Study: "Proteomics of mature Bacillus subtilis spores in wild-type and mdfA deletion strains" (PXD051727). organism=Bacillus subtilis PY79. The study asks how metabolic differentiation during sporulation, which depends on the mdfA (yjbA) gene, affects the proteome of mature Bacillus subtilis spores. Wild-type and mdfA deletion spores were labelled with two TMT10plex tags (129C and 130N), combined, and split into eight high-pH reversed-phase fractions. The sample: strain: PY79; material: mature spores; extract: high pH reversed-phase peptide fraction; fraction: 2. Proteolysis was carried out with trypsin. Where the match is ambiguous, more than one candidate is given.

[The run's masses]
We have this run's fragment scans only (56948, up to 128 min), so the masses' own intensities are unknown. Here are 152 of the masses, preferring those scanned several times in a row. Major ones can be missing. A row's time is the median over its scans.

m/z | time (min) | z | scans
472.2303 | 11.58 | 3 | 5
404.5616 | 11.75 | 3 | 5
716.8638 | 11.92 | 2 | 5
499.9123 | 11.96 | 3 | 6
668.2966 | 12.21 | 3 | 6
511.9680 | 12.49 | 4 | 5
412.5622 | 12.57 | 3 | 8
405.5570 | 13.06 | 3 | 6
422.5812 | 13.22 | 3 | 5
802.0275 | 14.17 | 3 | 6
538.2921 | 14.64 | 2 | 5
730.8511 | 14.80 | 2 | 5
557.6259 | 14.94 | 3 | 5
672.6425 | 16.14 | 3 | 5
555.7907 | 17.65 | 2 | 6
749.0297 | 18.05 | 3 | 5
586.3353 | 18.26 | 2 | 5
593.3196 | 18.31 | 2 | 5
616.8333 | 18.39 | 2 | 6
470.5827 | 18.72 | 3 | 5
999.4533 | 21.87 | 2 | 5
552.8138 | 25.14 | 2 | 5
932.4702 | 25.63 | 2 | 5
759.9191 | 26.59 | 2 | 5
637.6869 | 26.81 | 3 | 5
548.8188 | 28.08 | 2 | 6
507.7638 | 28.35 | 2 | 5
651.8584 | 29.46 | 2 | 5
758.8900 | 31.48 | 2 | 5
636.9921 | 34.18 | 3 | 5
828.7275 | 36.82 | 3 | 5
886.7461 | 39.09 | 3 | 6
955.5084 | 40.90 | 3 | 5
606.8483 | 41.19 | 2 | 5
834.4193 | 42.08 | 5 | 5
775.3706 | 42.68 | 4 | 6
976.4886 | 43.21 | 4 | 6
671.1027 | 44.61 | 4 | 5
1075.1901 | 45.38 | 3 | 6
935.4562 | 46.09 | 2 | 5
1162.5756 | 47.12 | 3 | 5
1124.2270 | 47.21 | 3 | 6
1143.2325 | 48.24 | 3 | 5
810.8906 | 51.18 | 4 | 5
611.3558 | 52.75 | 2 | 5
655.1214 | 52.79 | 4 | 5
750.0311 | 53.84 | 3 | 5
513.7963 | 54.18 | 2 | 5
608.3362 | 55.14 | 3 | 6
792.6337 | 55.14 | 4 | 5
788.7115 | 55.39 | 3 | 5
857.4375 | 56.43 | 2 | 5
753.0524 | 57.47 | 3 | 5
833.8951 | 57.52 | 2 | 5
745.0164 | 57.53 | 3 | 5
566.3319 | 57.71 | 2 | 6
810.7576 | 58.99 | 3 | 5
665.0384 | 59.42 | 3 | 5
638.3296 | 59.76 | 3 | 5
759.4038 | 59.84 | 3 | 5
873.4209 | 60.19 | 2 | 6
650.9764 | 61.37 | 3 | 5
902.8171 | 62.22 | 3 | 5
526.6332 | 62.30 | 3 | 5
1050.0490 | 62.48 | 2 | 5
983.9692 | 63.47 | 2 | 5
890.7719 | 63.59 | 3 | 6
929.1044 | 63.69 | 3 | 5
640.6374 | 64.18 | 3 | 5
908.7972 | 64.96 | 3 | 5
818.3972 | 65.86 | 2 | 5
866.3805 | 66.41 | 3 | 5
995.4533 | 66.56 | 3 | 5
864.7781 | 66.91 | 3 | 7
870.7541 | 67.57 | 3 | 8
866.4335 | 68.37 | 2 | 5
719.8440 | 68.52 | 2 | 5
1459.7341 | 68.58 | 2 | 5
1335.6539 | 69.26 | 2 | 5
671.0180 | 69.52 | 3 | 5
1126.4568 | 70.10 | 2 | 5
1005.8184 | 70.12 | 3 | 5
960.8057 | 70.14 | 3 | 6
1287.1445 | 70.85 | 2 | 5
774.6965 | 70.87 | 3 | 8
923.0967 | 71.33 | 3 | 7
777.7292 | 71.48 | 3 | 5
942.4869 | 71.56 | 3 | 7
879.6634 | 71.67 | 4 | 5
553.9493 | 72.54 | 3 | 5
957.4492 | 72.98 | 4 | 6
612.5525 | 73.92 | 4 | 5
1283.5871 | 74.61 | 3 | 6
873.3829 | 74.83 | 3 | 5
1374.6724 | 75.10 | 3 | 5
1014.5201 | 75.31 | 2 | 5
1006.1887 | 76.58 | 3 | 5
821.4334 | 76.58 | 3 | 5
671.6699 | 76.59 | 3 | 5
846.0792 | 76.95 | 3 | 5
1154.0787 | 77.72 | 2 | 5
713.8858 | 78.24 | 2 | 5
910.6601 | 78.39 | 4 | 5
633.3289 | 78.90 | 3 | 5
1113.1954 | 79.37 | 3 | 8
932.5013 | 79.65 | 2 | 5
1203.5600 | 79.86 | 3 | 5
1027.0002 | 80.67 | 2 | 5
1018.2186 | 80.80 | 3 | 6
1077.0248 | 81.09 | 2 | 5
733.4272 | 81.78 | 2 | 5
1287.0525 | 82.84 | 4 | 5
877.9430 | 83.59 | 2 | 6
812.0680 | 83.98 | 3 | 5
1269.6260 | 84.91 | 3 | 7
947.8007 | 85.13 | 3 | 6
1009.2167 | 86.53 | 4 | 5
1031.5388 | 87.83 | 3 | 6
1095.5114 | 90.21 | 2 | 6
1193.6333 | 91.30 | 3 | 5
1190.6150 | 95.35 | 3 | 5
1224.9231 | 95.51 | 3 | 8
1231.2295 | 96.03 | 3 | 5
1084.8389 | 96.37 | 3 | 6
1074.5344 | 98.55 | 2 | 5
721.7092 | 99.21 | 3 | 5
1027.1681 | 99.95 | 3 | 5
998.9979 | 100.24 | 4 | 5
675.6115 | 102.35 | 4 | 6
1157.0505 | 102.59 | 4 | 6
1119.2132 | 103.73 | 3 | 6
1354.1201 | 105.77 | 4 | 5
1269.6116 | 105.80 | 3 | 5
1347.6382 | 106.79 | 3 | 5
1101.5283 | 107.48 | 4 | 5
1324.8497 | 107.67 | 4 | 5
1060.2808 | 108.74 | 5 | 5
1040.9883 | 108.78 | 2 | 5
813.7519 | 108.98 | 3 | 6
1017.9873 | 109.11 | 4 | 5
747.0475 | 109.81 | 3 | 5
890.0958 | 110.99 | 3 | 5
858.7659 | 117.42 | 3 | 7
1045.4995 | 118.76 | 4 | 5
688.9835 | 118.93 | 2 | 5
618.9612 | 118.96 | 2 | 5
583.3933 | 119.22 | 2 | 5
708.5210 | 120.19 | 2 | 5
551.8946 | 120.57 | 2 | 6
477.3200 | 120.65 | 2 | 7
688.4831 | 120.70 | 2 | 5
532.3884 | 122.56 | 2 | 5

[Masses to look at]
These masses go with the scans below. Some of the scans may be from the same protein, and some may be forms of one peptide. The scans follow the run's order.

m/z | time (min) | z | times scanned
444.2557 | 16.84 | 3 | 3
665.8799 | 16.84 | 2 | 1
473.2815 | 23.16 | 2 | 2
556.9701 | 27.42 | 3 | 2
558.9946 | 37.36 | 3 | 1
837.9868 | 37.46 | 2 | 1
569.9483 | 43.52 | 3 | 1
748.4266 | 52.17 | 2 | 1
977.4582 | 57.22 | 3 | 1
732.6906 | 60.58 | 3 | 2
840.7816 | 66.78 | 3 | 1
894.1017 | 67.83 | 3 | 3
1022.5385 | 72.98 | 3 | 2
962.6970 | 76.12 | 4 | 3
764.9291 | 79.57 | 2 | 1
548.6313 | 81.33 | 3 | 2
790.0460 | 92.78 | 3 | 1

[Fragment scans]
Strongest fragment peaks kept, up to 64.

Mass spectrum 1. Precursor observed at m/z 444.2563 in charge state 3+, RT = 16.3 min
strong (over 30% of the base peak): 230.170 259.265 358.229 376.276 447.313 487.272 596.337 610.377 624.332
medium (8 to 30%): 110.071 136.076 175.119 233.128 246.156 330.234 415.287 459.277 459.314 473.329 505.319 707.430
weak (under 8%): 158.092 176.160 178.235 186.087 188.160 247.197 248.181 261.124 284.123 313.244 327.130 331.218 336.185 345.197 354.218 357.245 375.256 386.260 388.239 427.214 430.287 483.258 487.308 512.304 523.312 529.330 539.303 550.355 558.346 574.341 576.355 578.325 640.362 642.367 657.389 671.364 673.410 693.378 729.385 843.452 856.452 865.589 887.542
Peaks accounted for: 376.28 y_1 | 447.31 y_2 | 610.38 y_3 | 707.43 y_4 | 354.22 y_4^2+ | 358.23 b_1 | 487.27 b_2 | 624.33 b_3 | 430.29 y_2-NH3 | 330.23 a_1 | 459.28 a_2 | 596.34 a_3 | 233.13 PY-CO internal | 261.12 PY internal | 110.07 Imm-H | 136.08 Imm-Y | 230.17 tag ion
Assignment: [TMT6plex]-QEHPYAK[TMT6plex] [confident]
Protein: SpoIVD-associated factor A (safA, O32062)

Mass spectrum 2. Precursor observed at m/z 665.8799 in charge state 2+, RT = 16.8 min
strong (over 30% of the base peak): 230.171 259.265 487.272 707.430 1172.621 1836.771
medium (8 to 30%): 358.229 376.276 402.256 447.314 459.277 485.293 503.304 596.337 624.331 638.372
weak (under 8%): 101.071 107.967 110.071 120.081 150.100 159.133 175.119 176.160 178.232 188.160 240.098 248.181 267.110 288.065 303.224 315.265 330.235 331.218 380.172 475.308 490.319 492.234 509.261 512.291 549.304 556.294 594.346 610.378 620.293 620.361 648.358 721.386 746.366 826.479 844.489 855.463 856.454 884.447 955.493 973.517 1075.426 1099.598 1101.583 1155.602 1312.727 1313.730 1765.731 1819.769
The same neutral mass as scan 1, in a different charge state. Shared peaks include that scan's b_1, b_2, b_3, y_1, y_2, y_3 and y_4.
Peaks accounted for: 376.28 y_1 | 447.31 y_2 | 610.38 y_3 | 707.43 y_4 | 844.49 y_5 | 358.23 b_1 | 487.27 b_2 | 624.33 b_3 | 721.39 b_4 | 884.45 b_5 | 955.49 b_6 | 330.24 a_1 | 459.28 a_2 | 596.34 a_3 | 856.45 a_5 | 101.07 Imm-Q | 110.07 Imm-H | 230.17 tag ion
Assignment: [TMT6plex]-QEHPYAK[TMT6plex] [confident]
Protein: SpoIVD-associated factor A (safA, O32062)

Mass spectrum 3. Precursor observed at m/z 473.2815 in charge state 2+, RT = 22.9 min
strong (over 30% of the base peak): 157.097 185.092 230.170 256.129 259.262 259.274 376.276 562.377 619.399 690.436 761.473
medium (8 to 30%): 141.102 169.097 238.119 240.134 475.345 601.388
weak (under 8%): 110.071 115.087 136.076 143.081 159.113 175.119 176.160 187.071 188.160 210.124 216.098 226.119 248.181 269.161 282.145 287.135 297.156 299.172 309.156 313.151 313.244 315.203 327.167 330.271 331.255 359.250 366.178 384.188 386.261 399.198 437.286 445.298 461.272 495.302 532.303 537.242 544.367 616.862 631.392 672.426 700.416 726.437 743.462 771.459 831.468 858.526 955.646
Peaks accounted for: 376.28 y_1 | 475.35 y_2 | 562.38 y_3 | 619.40 y_4 | 690.44 y_5 | 761.47 y_6 | 858.53 y_7 | 185.09 b_2 | 256.13 b_3 | 327.17 b_4 | 384.19 b_5 | 359.25 y_1-NH3 | 544.37 y_3-H2O | 601.39 y_4-H2O | 672.43 y_5-H2O | 743.46 y_6-H2O | 238.12 b_3-H2O | 309.16 b_4-H2O | 366.18 b_5-H2O | 157.10 a_2 | 299.17 a_4 | 115.09 AA-CO internal | 141.10 PA-CO internal | 143.08 AA internal | 169.10 PA internal | 216.10 AGS internal | 240.13 PAA internal | 287.14 AAGS internal | 297.16 PAAG internal | 230.17 tag ion
Assignment: SPAAGSVK[TMT6plex] [confident]
Protein: SpoIVD-associated factor A (safA, O32062)

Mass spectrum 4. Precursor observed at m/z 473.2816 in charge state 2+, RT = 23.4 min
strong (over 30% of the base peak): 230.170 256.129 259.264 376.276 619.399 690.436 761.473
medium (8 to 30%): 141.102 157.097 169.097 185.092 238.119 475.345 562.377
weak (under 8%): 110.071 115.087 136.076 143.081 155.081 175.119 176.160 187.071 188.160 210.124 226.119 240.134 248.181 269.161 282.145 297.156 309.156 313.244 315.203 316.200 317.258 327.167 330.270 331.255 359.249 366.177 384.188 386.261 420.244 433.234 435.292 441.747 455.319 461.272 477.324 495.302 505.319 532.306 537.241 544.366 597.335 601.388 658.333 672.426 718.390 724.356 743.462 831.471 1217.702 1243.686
Same precursor as scan 3. The peaks in common include scan 3's b_4, b_5, y_1, y_2, y_3, y_4, y_5 and y_6.
Peaks accounted for: 376.28 y_1 | 475.35 y_2 | 562.38 y_3 | 619.40 y_4 | 690.44 y_5 | 761.47 y_6 | 185.09 b_2 | 256.13 b_3 | 327.17 b_4 | 384.19 b_5 | 359.25 y_1-NH3 | 544.37 y_3-H2O | 601.39 y_4-H2O | 672.43 y_5-H2O | 743.46 y_6-H2O | 238.12 b_3-H2O | 309.16 b_4-H2O | 366.18 b_5-H2O | 157.10 a_2 | 115.09 AA-CO internal | 141.10 PA-CO internal | 143.08 AA internal | 169.10 PA internal | 240.13 PAA internal | 297.16 PAAG internal | 230.17 tag ion
Assignment: SPAAGSVK[TMT6plex] [confident]
Protein: SpoIVD-associated factor A (safA, O32062)

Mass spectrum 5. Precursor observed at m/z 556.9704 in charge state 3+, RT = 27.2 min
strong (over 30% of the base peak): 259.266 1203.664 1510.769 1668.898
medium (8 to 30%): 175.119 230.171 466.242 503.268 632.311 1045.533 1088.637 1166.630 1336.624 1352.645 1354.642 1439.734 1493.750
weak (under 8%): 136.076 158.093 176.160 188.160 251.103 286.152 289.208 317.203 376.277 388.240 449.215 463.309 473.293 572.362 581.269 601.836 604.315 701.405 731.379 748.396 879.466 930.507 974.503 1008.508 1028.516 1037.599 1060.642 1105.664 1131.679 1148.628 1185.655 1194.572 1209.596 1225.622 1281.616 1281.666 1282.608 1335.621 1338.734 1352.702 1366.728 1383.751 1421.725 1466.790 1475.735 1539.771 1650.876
Peaks accounted for: 175.12 y_1 | 466.24 y_3 | 581.27 y_4 | 1037.60 y_6 | 1166.63 y_7 | 1281.67 y_8 | 1352.70 y_9 | 317.20 b_1 | 388.24 b_2 | 503.27 b_3 | 632.31 b_4 | 731.38 b_5 | 1088.64 b_6 | 1203.66 b_7 | 1366.73 b_8 | 158.09 y_1-NH3 | 286.15 y_2-NH3 | 449.22 y_3-NH3 | 1148.63 y_7-H2O | 1185.66 b_7-H2O | 289.21 a_1 | 604.32 a_4 | 1060.64 a_6 | 1338.73 a_8 | 1668.90 prec | 572.36 VK[TMT6plex]D internal | 701.41 DEVK[TMT6plex] internal | 136.08 Imm-Y | 230.17 tag ion
Assignment: [TMT6plex]-SADEVK[TMT6plex]DYQR [confident]
Protein: NAD-dependent malic enzyme 3 (malS, O34389)

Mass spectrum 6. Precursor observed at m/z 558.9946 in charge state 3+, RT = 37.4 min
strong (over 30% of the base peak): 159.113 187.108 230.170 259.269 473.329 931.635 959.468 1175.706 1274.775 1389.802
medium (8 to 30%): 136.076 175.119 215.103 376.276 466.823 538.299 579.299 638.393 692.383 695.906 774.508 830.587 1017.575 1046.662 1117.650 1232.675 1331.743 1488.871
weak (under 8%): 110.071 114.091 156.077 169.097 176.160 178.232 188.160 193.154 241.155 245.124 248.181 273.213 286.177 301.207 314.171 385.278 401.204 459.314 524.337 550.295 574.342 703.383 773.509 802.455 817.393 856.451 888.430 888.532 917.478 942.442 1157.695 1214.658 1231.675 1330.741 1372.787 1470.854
Peaks accounted for: 376.28 y_1 | 473.33 y_2 | 830.59 y_3 | 931.64 y_4 | 1046.66 y_5 | 1175.71 y_6 | 1274.78 y_7 | 1389.80 y_8 | 1488.87 y_9 | 187.11 b_2 | 286.18 b_3 | 401.20 b_4 | 1157.70 y_6-H2O | 1372.79 y_8-NH3 | 1470.85 y_9-H2O | 169.10 b_2-H2O | 159.11 a_2 | 215.10 VD internal | 314.17 VVD internal | 459.31 TK[TMT6plex] internal | 574.34 DTK[TMT6plex] internal | 703.38 EDTK[TMT6plex] internal | 230.17 tag ion
Assignment: SVVDVEDTK[TMT6plex]PK[TMT6plex] [confident]
Protein: SpoIVD-associated factor A (safA, O32062)

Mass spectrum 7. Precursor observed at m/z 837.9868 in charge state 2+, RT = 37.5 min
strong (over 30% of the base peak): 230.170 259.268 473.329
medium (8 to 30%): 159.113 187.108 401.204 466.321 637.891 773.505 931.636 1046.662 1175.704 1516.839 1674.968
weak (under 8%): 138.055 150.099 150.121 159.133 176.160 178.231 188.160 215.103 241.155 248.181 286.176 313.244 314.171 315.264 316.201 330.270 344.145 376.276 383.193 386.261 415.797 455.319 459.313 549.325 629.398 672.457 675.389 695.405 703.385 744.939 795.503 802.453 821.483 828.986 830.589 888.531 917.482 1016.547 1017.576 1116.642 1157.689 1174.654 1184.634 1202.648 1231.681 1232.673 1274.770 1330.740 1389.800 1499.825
The same neutral mass as scan 6, at another charge and at about the same time. The peaks in common include that scan's y_1, y_2, y_3, y_4, y_5, y_6, y_7 and y_8.
Peaks accounted for: 376.28 y_1 | 473.33 y_2 | 830.59 y_3 | 931.64 y_4 | 1046.66 y_5 | 1175.70 y_6 | 1274.77 y_7 | 637.89 y_7^2+ | 1389.80 y_8 | 695.41 y_8^2+ | 744.94 y_9^2+ | 187.11 b_2 | 286.18 b_3 | 401.20 b_4 | 1202.65 b_9 | 455.32 y_2-H2O | 1157.69 y_6-H2O | 383.19 b_4-H2O | 1184.63 b_9-H2O | 159.11 a_2 | 1174.65 a_9 | 828.99 prec-H2O^2+ | 1674.97 prec | 215.10 VD internal | 314.17 VVD internal | 344.15 DVE internal | 459.31 TK[TMT6plex] internal | 703.39 EDTK[TMT6plex] internal | 230.17 tag ion
Assignment: SVVDVEDTK[TMT6plex]PK[TMT6plex] [confident]
Protein: SpoIVD-associated factor A (safA, O32062)

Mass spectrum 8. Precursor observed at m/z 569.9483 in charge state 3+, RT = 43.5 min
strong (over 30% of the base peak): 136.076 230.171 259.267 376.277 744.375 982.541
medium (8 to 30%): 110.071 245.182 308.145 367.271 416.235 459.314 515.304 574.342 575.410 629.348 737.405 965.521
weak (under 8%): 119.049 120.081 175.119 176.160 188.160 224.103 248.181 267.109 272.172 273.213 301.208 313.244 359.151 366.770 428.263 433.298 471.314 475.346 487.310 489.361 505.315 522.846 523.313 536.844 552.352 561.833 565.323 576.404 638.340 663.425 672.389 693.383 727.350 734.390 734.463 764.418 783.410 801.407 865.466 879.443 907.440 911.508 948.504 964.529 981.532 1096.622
Peaks accounted for: 376.28 y_1 | 523.31 y_2 | 638.34 y_3 | 801.41 y_4 | 301.21 b_1 | 416.24 b_2 | 515.30 b_3 | 629.35 b_4 | 744.38 b_5 | 907.44 b_6 | 459.31 y_2-CH4SO | 574.34 y_3-CH4SO | 737.41 y_4-CH4SO | 727.35 b_5-NH3 | 273.21 a_1 | 487.31 a_3 | 879.44 a_6 | 136.08 Imm-Y | 230.17 tag ion
Assignment: [TMT6plex]-ADVNDYYDM[Oxidation]K[TMT6plex] [confident]
Protein: SpoIVD-associated factor A (safA, O32062)

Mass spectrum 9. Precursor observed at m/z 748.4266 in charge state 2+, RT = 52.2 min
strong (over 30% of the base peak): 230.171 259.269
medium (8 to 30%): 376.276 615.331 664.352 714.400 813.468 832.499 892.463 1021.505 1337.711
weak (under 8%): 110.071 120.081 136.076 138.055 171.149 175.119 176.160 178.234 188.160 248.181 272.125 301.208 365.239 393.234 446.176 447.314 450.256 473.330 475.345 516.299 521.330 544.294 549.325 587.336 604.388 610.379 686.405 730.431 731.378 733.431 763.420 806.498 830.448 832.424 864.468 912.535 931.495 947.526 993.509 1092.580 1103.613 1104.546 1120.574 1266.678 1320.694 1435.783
Peaks accounted for: 376.28 y_1 | 475.35 y_2 | 604.39 y_3 | 733.43 y_4 | 832.50 y_5 | 947.53 y_6 | 1103.61 y_8 | 393.23 b_1 | 450.26 b_2 | 549.33 b_3 | 664.35 b_4 | 763.42 b_5 | 892.46 b_6 | 1021.51 b_7 | 1120.57 b_8 | 365.24 a_1 | 521.33 a_3 | 864.47 a_6 | 993.51 a_7 | 1092.58 a_8 | 272.13 GVD internal | 136.08 Imm-Y | 230.17 tag ion
Assignment: [TMT6plex]-YGVDVEEVK[TMT6plex] [confident]
Protein: SpoIVD-associated factor A (safA, O32062)

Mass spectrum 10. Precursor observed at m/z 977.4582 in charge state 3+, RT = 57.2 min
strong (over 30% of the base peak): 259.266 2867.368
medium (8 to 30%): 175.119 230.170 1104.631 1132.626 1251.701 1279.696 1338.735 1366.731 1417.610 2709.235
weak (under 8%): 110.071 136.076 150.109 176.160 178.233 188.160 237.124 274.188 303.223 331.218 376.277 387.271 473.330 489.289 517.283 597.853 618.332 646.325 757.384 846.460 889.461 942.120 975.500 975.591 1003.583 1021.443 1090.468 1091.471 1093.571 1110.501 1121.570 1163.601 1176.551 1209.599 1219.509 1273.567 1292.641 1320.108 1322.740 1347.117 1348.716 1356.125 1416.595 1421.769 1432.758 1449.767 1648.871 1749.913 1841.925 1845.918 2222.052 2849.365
Peaks accounted for: none made
Assignment: unknown

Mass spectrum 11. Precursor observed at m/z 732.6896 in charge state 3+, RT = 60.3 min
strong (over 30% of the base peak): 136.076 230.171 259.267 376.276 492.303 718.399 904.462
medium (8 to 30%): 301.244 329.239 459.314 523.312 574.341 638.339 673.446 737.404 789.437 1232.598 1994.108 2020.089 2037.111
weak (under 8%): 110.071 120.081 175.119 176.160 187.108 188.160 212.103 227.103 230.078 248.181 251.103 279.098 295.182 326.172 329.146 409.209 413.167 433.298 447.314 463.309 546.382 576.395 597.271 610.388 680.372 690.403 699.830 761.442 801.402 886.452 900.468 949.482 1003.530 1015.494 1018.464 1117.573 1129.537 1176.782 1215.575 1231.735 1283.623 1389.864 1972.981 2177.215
Compared with scan 8, this peptide measures about 488.22 Da heavier. Recurring here: that scan's y_1, y_2, y_3 and y_4. Shifted by that mass: that scan's b_1 to 789.44 (b_5 here), b_2 to 904.46 (b_6 here), b_3 to 1003.53 (b_7 here), b_4 to 1117.57 (b_8 here), b_5 to 1232.60 (b_9 here).
Peaks accounted for: 376.28 y_1 | 523.31 y_2 | 638.34 y_3 | 801.40 y_4 | 597.27 y_7^2+ | 329.24 b_1 | 492.30 b_2 | 718.40 b_4 | 789.44 b_5 | 904.46 b_6 | 1003.53 b_7 | 1117.57 b_8 | 1232.60 b_9 | 459.31 y_2-CH4SO | 574.34 y_3-CH4SO | 737.40 y_4-CH4SO | 900.47 y_5-CH4SO | 1015.49 y_6-CH4SO | 1129.54 y_7-CH4SO | 886.45 b_6-H2O | 1215.58 b_9-NH3 | 301.24 a_1 | 690.40 a_4 | 761.44 a_5 | 227.10 PE internal | 230.08 ND internal | 251.10 DY-CO internal | 279.10 DY internal | 329.15 DVN internal | 413.17 PEAD internal | 136.08 Imm-Y | 230.17 tag ion
Assignment: [TMT6plex]-VYPEADVNDYYDM[Oxidation]K[TMT6plex] [confident]
Protein: SpoIVD-associated factor A (safA, O32062)

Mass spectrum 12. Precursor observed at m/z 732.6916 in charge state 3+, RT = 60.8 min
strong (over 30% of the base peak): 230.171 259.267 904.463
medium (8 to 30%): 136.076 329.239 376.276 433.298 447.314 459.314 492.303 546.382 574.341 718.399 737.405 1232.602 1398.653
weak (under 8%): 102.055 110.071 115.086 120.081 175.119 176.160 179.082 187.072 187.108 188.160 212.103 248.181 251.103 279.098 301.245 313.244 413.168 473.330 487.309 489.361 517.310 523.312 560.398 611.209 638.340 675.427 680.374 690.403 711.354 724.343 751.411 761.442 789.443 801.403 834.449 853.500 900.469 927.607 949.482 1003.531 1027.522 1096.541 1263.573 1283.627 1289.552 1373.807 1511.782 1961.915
Same precursor as scan 11 and at about the same time. Recurring here: scan 11's b_5, b_6, b_7, b_9, y_1, y_2, y_3 and y_4.
Peaks accounted for: 376.28 y_1 | 523.31 y_2 | 638.34 y_3 | 801.40 y_4 | 329.24 b_1 | 492.30 b_2 | 718.40 b_4 | 789.44 b_5 | 904.46 b_6 | 1003.53 b_7 | 1232.60 b_9 | 459.31 y_2-CH4SO | 574.34 y_3-CH4SO | 737.41 y_4-CH4SO | 900.47 y_5-CH4SO | 301.25 a_1 | 690.40 a_4 | 761.44 a_5 | 413.17 PEAD internal | 102.06 Imm-E | 136.08 Imm-Y | 230.17 tag ion
Assignment: [TMT6plex]-VYPEADVNDYYDM[Oxidation]K[TMT6plex] [confident]
Protein: SpoIVD-associated factor A (safA, O32062)

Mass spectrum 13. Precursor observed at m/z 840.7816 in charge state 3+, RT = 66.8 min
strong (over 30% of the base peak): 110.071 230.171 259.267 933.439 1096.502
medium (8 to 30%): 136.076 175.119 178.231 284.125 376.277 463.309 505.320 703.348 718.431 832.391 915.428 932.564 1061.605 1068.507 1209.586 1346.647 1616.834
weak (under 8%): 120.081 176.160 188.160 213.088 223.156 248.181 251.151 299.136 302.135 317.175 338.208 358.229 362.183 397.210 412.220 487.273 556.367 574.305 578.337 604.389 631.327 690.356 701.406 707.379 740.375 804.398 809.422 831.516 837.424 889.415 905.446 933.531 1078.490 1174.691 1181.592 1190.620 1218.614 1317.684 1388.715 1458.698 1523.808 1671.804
Peaks accounted for: 376.28 y_1 | 505.32 y_2 | 604.39 y_3 | 718.43 y_4 | 831.52 y_5 | 932.56 y_6 | 1061.61 y_7 | 1174.69 y_8 | 358.23 b_1 | 487.27 b_2 | 574.31 b_3 | 703.35 b_4 | 832.39 b_5 | 933.44 b_6 | 1096.50 b_7 | 1209.59 b_8 | 1346.65 b_9 | 701.41 y_4-NH3 | 915.43 b_6-H2O | 1078.49 b_7-H2O | 1671.80 b_12-H2O | 804.40 a_5 | 905.45 a_6 | 1068.51 a_7 | 1181.59 a_8 | 223.16 IH-CO internal | 251.15 IH internal | 110.07 Imm-H | 136.08 Imm-Y | 230.17 tag ion
Assignment: [TMT6plex]-QESEETYIHIETLNVEK[TMT6plex] [confident]
Protein: Uncharacterized protein YocL (yocL, O34976)

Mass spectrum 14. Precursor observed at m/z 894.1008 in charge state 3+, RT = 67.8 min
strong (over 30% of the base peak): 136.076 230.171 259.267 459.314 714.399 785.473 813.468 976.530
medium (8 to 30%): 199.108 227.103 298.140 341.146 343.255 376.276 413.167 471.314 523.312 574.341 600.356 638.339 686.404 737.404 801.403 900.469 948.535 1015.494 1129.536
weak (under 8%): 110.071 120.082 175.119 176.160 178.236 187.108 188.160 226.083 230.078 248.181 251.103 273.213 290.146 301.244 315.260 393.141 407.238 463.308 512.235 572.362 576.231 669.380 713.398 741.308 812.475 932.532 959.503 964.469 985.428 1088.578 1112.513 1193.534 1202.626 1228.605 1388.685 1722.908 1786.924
Compared with scan 12, the neutral mass is about 484.23 Da heavier. The peaks in common include scan 12's y_1, y_2, y_3 and y_4. Shifted by that mass: scan 12's b_1 to 813.47 (b_5 here), b_2 to 976.53 (b_6 here), b_4 to 1202.63 (b_8 here), b_6 to 1388.69 (b_10 here).
Peaks accounted for: 376.28 y_1 | 523.31 y_2 | 638.34 y_3 | 801.40 y_4 | 964.47 y_5 | 1193.53 y_7 | 343.26 b_1 | 471.31 b_2 | 600.36 b_3 | 714.40 b_4 | 813.47 b_5 | 976.53 b_6 | 1202.63 b_8 | 1388.69 b_10 | 459.31 y_2-CH4SO | 574.34 y_3-CH4SO | 737.40 y_4-CH4SO | 900.47 y_5-CH4SO | 1015.49 y_6-CH4SO | 1129.54 y_7-CH4SO | 1228.61 y_8-CH4SO | 959.50 b_6-NH3 | 315.26 a_1 | 572.36 a_3 | 686.40 a_4 | 785.47 a_5 | 948.54 a_6 | 199.11 PE-CO internal | 227.10 PE internal | 230.08 ND internal | 298.14 PEA internal | 393.14 NDY internal | 413.17 PEAD internal | 512.24 PEADV internal | 136.08 Imm-Y | 230.17 tag ion
Assignment: [TMT6plex]-LQENVYPEADVNDYYDM[Oxidation]K[TMT6plex] [confident]
Protein: SpoIVD-associated factor A (safA, O32062)

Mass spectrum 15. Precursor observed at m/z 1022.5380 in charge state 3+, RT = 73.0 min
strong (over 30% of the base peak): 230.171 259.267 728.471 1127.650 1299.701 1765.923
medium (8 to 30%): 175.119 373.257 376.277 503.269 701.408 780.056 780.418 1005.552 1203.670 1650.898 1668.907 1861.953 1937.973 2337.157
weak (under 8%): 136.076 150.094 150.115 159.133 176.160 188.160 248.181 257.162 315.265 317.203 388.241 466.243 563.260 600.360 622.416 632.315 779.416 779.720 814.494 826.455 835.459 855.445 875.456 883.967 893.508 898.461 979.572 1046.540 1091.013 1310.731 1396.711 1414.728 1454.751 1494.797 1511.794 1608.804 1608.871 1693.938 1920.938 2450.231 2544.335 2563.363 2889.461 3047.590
Peaks accounted for: 175.12 y_1 | 373.26 y_3 | 728.47 y_6 | 1127.65 y_11 | 1299.70 y_13 | 1414.73 y_14 | 1861.95 y_17 | 317.20 b_1 | 388.24 b_2 | 503.27 b_3 | 632.32 b_4 | 1203.67 b_7 | 1494.80 b_9 | 1650.90 b_10 | 1765.92 b_11 | 1937.97 b_13 | 2337.16 b_18 | 2450.23 b_19 | 257.16 y_2-NH3 | 1396.71 y_14-H2O | 2544.34 y_21-H2O | 1920.94 b_13-NH3 | 563.26 DYQR internal | 701.41 DEVK[TMT6plex] internal | 136.08 Imm-Y | 230.17 tag ion
Assignment: [TMT6plex]-SADEVK[TMT6plex]DYQRN[Deamidated]GDGGGIDLLEVVR isolated at M+1 [fairly confident]
Protein: NAD-dependent malic enzyme 3 (malS, O34389)

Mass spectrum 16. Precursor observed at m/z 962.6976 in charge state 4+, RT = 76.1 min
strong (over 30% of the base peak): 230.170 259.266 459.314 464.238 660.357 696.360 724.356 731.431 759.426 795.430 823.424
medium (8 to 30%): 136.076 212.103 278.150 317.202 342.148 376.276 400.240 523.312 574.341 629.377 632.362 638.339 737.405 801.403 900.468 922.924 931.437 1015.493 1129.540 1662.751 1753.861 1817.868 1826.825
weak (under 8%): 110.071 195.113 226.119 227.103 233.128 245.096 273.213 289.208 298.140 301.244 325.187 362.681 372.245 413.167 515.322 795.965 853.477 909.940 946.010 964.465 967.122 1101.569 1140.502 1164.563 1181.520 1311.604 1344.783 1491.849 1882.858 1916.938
Peaks accounted for: 376.28 y_1 | 317.20 b_1 | 464.24 b_2 | 724.36 b_4 | 823.42 b_5 | 400.24 b_2-CH4SO | 660.36 b_4-CH4SO | 759.43 b_5-CH4SO | 289.21 a_1 | 696.36 a_4 | 795.43 a_5 | 298.14 PEA internal | 325.19 PNL internal | 413.17 PEAD internal | 110.07 Imm-H | 136.08 Imm-Y | 230.17 tag ion
Assignment: [TMT6plex]-SM[Oxidation]PYVPPMPNLQENVHPEADVNDYY[Phospho]DMK[TMT6plex] [doubtful]; else [TMT6plex]-SM[Oxidation]PYVPPMPNLQENVHPEADVNDY[Phospho]YDMK[TMT6plex] [doubtful]
These differ only in where the modification sits.
Protein: a variant or close relative of SpoIVD-associated factor A (safA, O32062), if the peptide is right

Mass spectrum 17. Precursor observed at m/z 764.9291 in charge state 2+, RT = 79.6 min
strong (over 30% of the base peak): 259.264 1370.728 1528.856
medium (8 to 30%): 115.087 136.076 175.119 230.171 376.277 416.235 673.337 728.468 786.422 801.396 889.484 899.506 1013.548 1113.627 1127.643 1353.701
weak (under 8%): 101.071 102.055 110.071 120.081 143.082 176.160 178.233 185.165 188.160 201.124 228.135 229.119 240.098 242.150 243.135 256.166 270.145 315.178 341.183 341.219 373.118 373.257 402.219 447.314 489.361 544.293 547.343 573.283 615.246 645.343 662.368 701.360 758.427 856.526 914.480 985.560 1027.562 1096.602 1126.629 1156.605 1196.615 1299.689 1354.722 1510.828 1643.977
Peaks accounted for: 175.12 y_1 | 373.26 y_3 | 728.47 y_6 | 1127.64 y_11 | 402.22 b_2 | 573.28 b_5 | 801.40 b_7 | 914.48 b_8 | 1027.56 b_9 | 1156.61 b_10 | 1528.86 prec | 102.06 Imm-E | 230.17 tag ion
Assignment: [TMT6plex]-GDGGGIDLLEVVR [fairly confident]
Protein: NAD-dependent malic enzyme 3 (malS, O34389)

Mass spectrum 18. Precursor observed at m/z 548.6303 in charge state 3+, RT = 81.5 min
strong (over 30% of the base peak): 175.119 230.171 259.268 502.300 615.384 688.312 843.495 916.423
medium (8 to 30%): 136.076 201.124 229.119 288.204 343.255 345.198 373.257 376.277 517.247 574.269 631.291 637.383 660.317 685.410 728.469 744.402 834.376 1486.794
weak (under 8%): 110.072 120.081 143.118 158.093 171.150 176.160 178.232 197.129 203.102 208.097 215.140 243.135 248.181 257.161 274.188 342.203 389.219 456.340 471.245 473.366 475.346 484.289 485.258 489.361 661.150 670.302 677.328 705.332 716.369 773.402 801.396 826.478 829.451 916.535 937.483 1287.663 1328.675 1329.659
Against scan 17, this peptide measures about 115.03 Da heavier. The peaks in common include that scan's y_1, y_3 and y_6. Shifted by that mass: scan 17's b_2 to 517.25 (b_3 here), b_5 to 688.31 (b_6 here), b_7 to 916.42 (b_8 here).
Peaks accounted for: 175.12 y_1 | 274.19 y_2 | 373.26 y_3 | 502.30 y_4 | 615.38 y_5 | 728.47 y_6 | 843.50 y_7 | 345.20 b_1 | 517.25 b_3 | 574.27 b_4 | 631.29 b_5 | 688.31 b_6 | 801.40 b_7 | 916.42 b_8 | 158.09 y_1-NH3 | 257.16 y_2-NH3 | 484.29 y_4-H2O | 670.30 b_6-H2O | 660.32 a_6 | 773.40 a_7 | 201.12 ID-CO internal | 215.14 LE-CO internal | 229.12 ID internal | 243.14 LE internal | 342.20 IDL internal | 471.25 DLLE internal | 230.17 tag ion
Assignment: [TMT6plex]-N[Deamidated]GDGGGIDLLEVVR [confident]
Protein: NAD-dependent malic enzyme 3 (malS, O34389)

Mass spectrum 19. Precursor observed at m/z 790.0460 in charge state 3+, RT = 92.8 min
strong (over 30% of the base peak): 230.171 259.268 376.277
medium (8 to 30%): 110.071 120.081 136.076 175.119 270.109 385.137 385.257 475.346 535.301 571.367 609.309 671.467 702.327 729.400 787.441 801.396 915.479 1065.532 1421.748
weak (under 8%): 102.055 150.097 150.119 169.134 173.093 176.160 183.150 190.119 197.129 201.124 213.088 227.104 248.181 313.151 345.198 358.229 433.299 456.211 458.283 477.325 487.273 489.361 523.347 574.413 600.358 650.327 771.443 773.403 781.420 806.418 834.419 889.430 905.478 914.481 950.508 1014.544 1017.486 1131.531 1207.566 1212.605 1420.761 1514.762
Peaks accounted for: none made
Assignment: no confident match
A peptide near this m/z would explain some peaks: [TMT6plex]-DLLSEYDFPGDDVPVVK[TMT6plex] [z=3] - 376.28 y_1 | 458.28 b_2 | 475.35 y_2 | 571.37 b_3 | 574.41 y_3 | 671.47 y_4 | 787.44 b_5 | 950.51 b_6 | 1065.53 b_7 | 1212.61 b_8

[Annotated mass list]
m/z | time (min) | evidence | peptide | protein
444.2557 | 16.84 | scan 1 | [TMT6plex]-QEHPYAK[TMT6plex] | safA
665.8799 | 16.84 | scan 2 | [TMT6plex]-QEHPYAK[TMT6plex] | safA
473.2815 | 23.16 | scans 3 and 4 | SPAAGSVK[TMT6plex] | safA
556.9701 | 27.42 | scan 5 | [TMT6plex]-SADEVK[TMT6plex]DYQR | malS
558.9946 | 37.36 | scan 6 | SVVDVEDTK[TMT6plex]PK[TMT6plex] | safA
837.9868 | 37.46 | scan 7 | SVVDVEDTK[TMT6plex]PK[TMT6plex] | safA
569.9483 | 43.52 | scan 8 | [TMT6plex]-ADVNDYYDM[Oxidation]K[TMT6plex] | safA
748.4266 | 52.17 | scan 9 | [TMT6plex]-YGVDVEEVK[TMT6plex] | safA
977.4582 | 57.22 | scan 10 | no label | -
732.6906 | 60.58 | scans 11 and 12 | [TMT6plex]-VYPEADVNDYYDM[Oxidation]K[TMT6plex] | safA
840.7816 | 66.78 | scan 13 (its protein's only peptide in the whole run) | [TMT6plex]-QESEETYIHIETLNVEK[TMT6plex] | yocL (rests on one peptide)
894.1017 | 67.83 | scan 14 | [TMT6plex]-LQENVYPEADVNDYYDM[Oxidation]K[TMT6plex] | safA
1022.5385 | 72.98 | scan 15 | [TMT6plex]-SADEVK[TMT6plex]DYQRN[Deamidated]GDGGGIDLLEVVR isolated at M+1 | malS
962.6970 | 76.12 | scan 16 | [TMT6plex]-SM[Oxidation]PYVPPMPNLQENVHPEADVNDYY[Phospho]DMK[TMT6plex] (only a guess) | a variant or close relative of safA, if the peptide is right
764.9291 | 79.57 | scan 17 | [TMT6plex]-GDGGGIDLLEVVR | malS
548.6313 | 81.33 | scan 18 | [TMT6plex]-N[Deamidated]GDGGGIDLLEVVR | malS
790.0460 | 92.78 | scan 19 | no label | -

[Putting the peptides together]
- Scans 1, 2, 3, 4, 6, 7, 8, 9, 11, 12 and 14: 7 peptides of SpoIVD-associated factor A (safA, O32062). These scans cover residues 19-27, 63-77, 82-92 and 106-123 of its 387 residues. Scan 16 may belong here too.
- Scans 5, 15, 17 and 18: 4 peptides of NAD-dependent malic enzyme 3 (malS, O34389). These scans cover residues 361-384 of its 566 residues.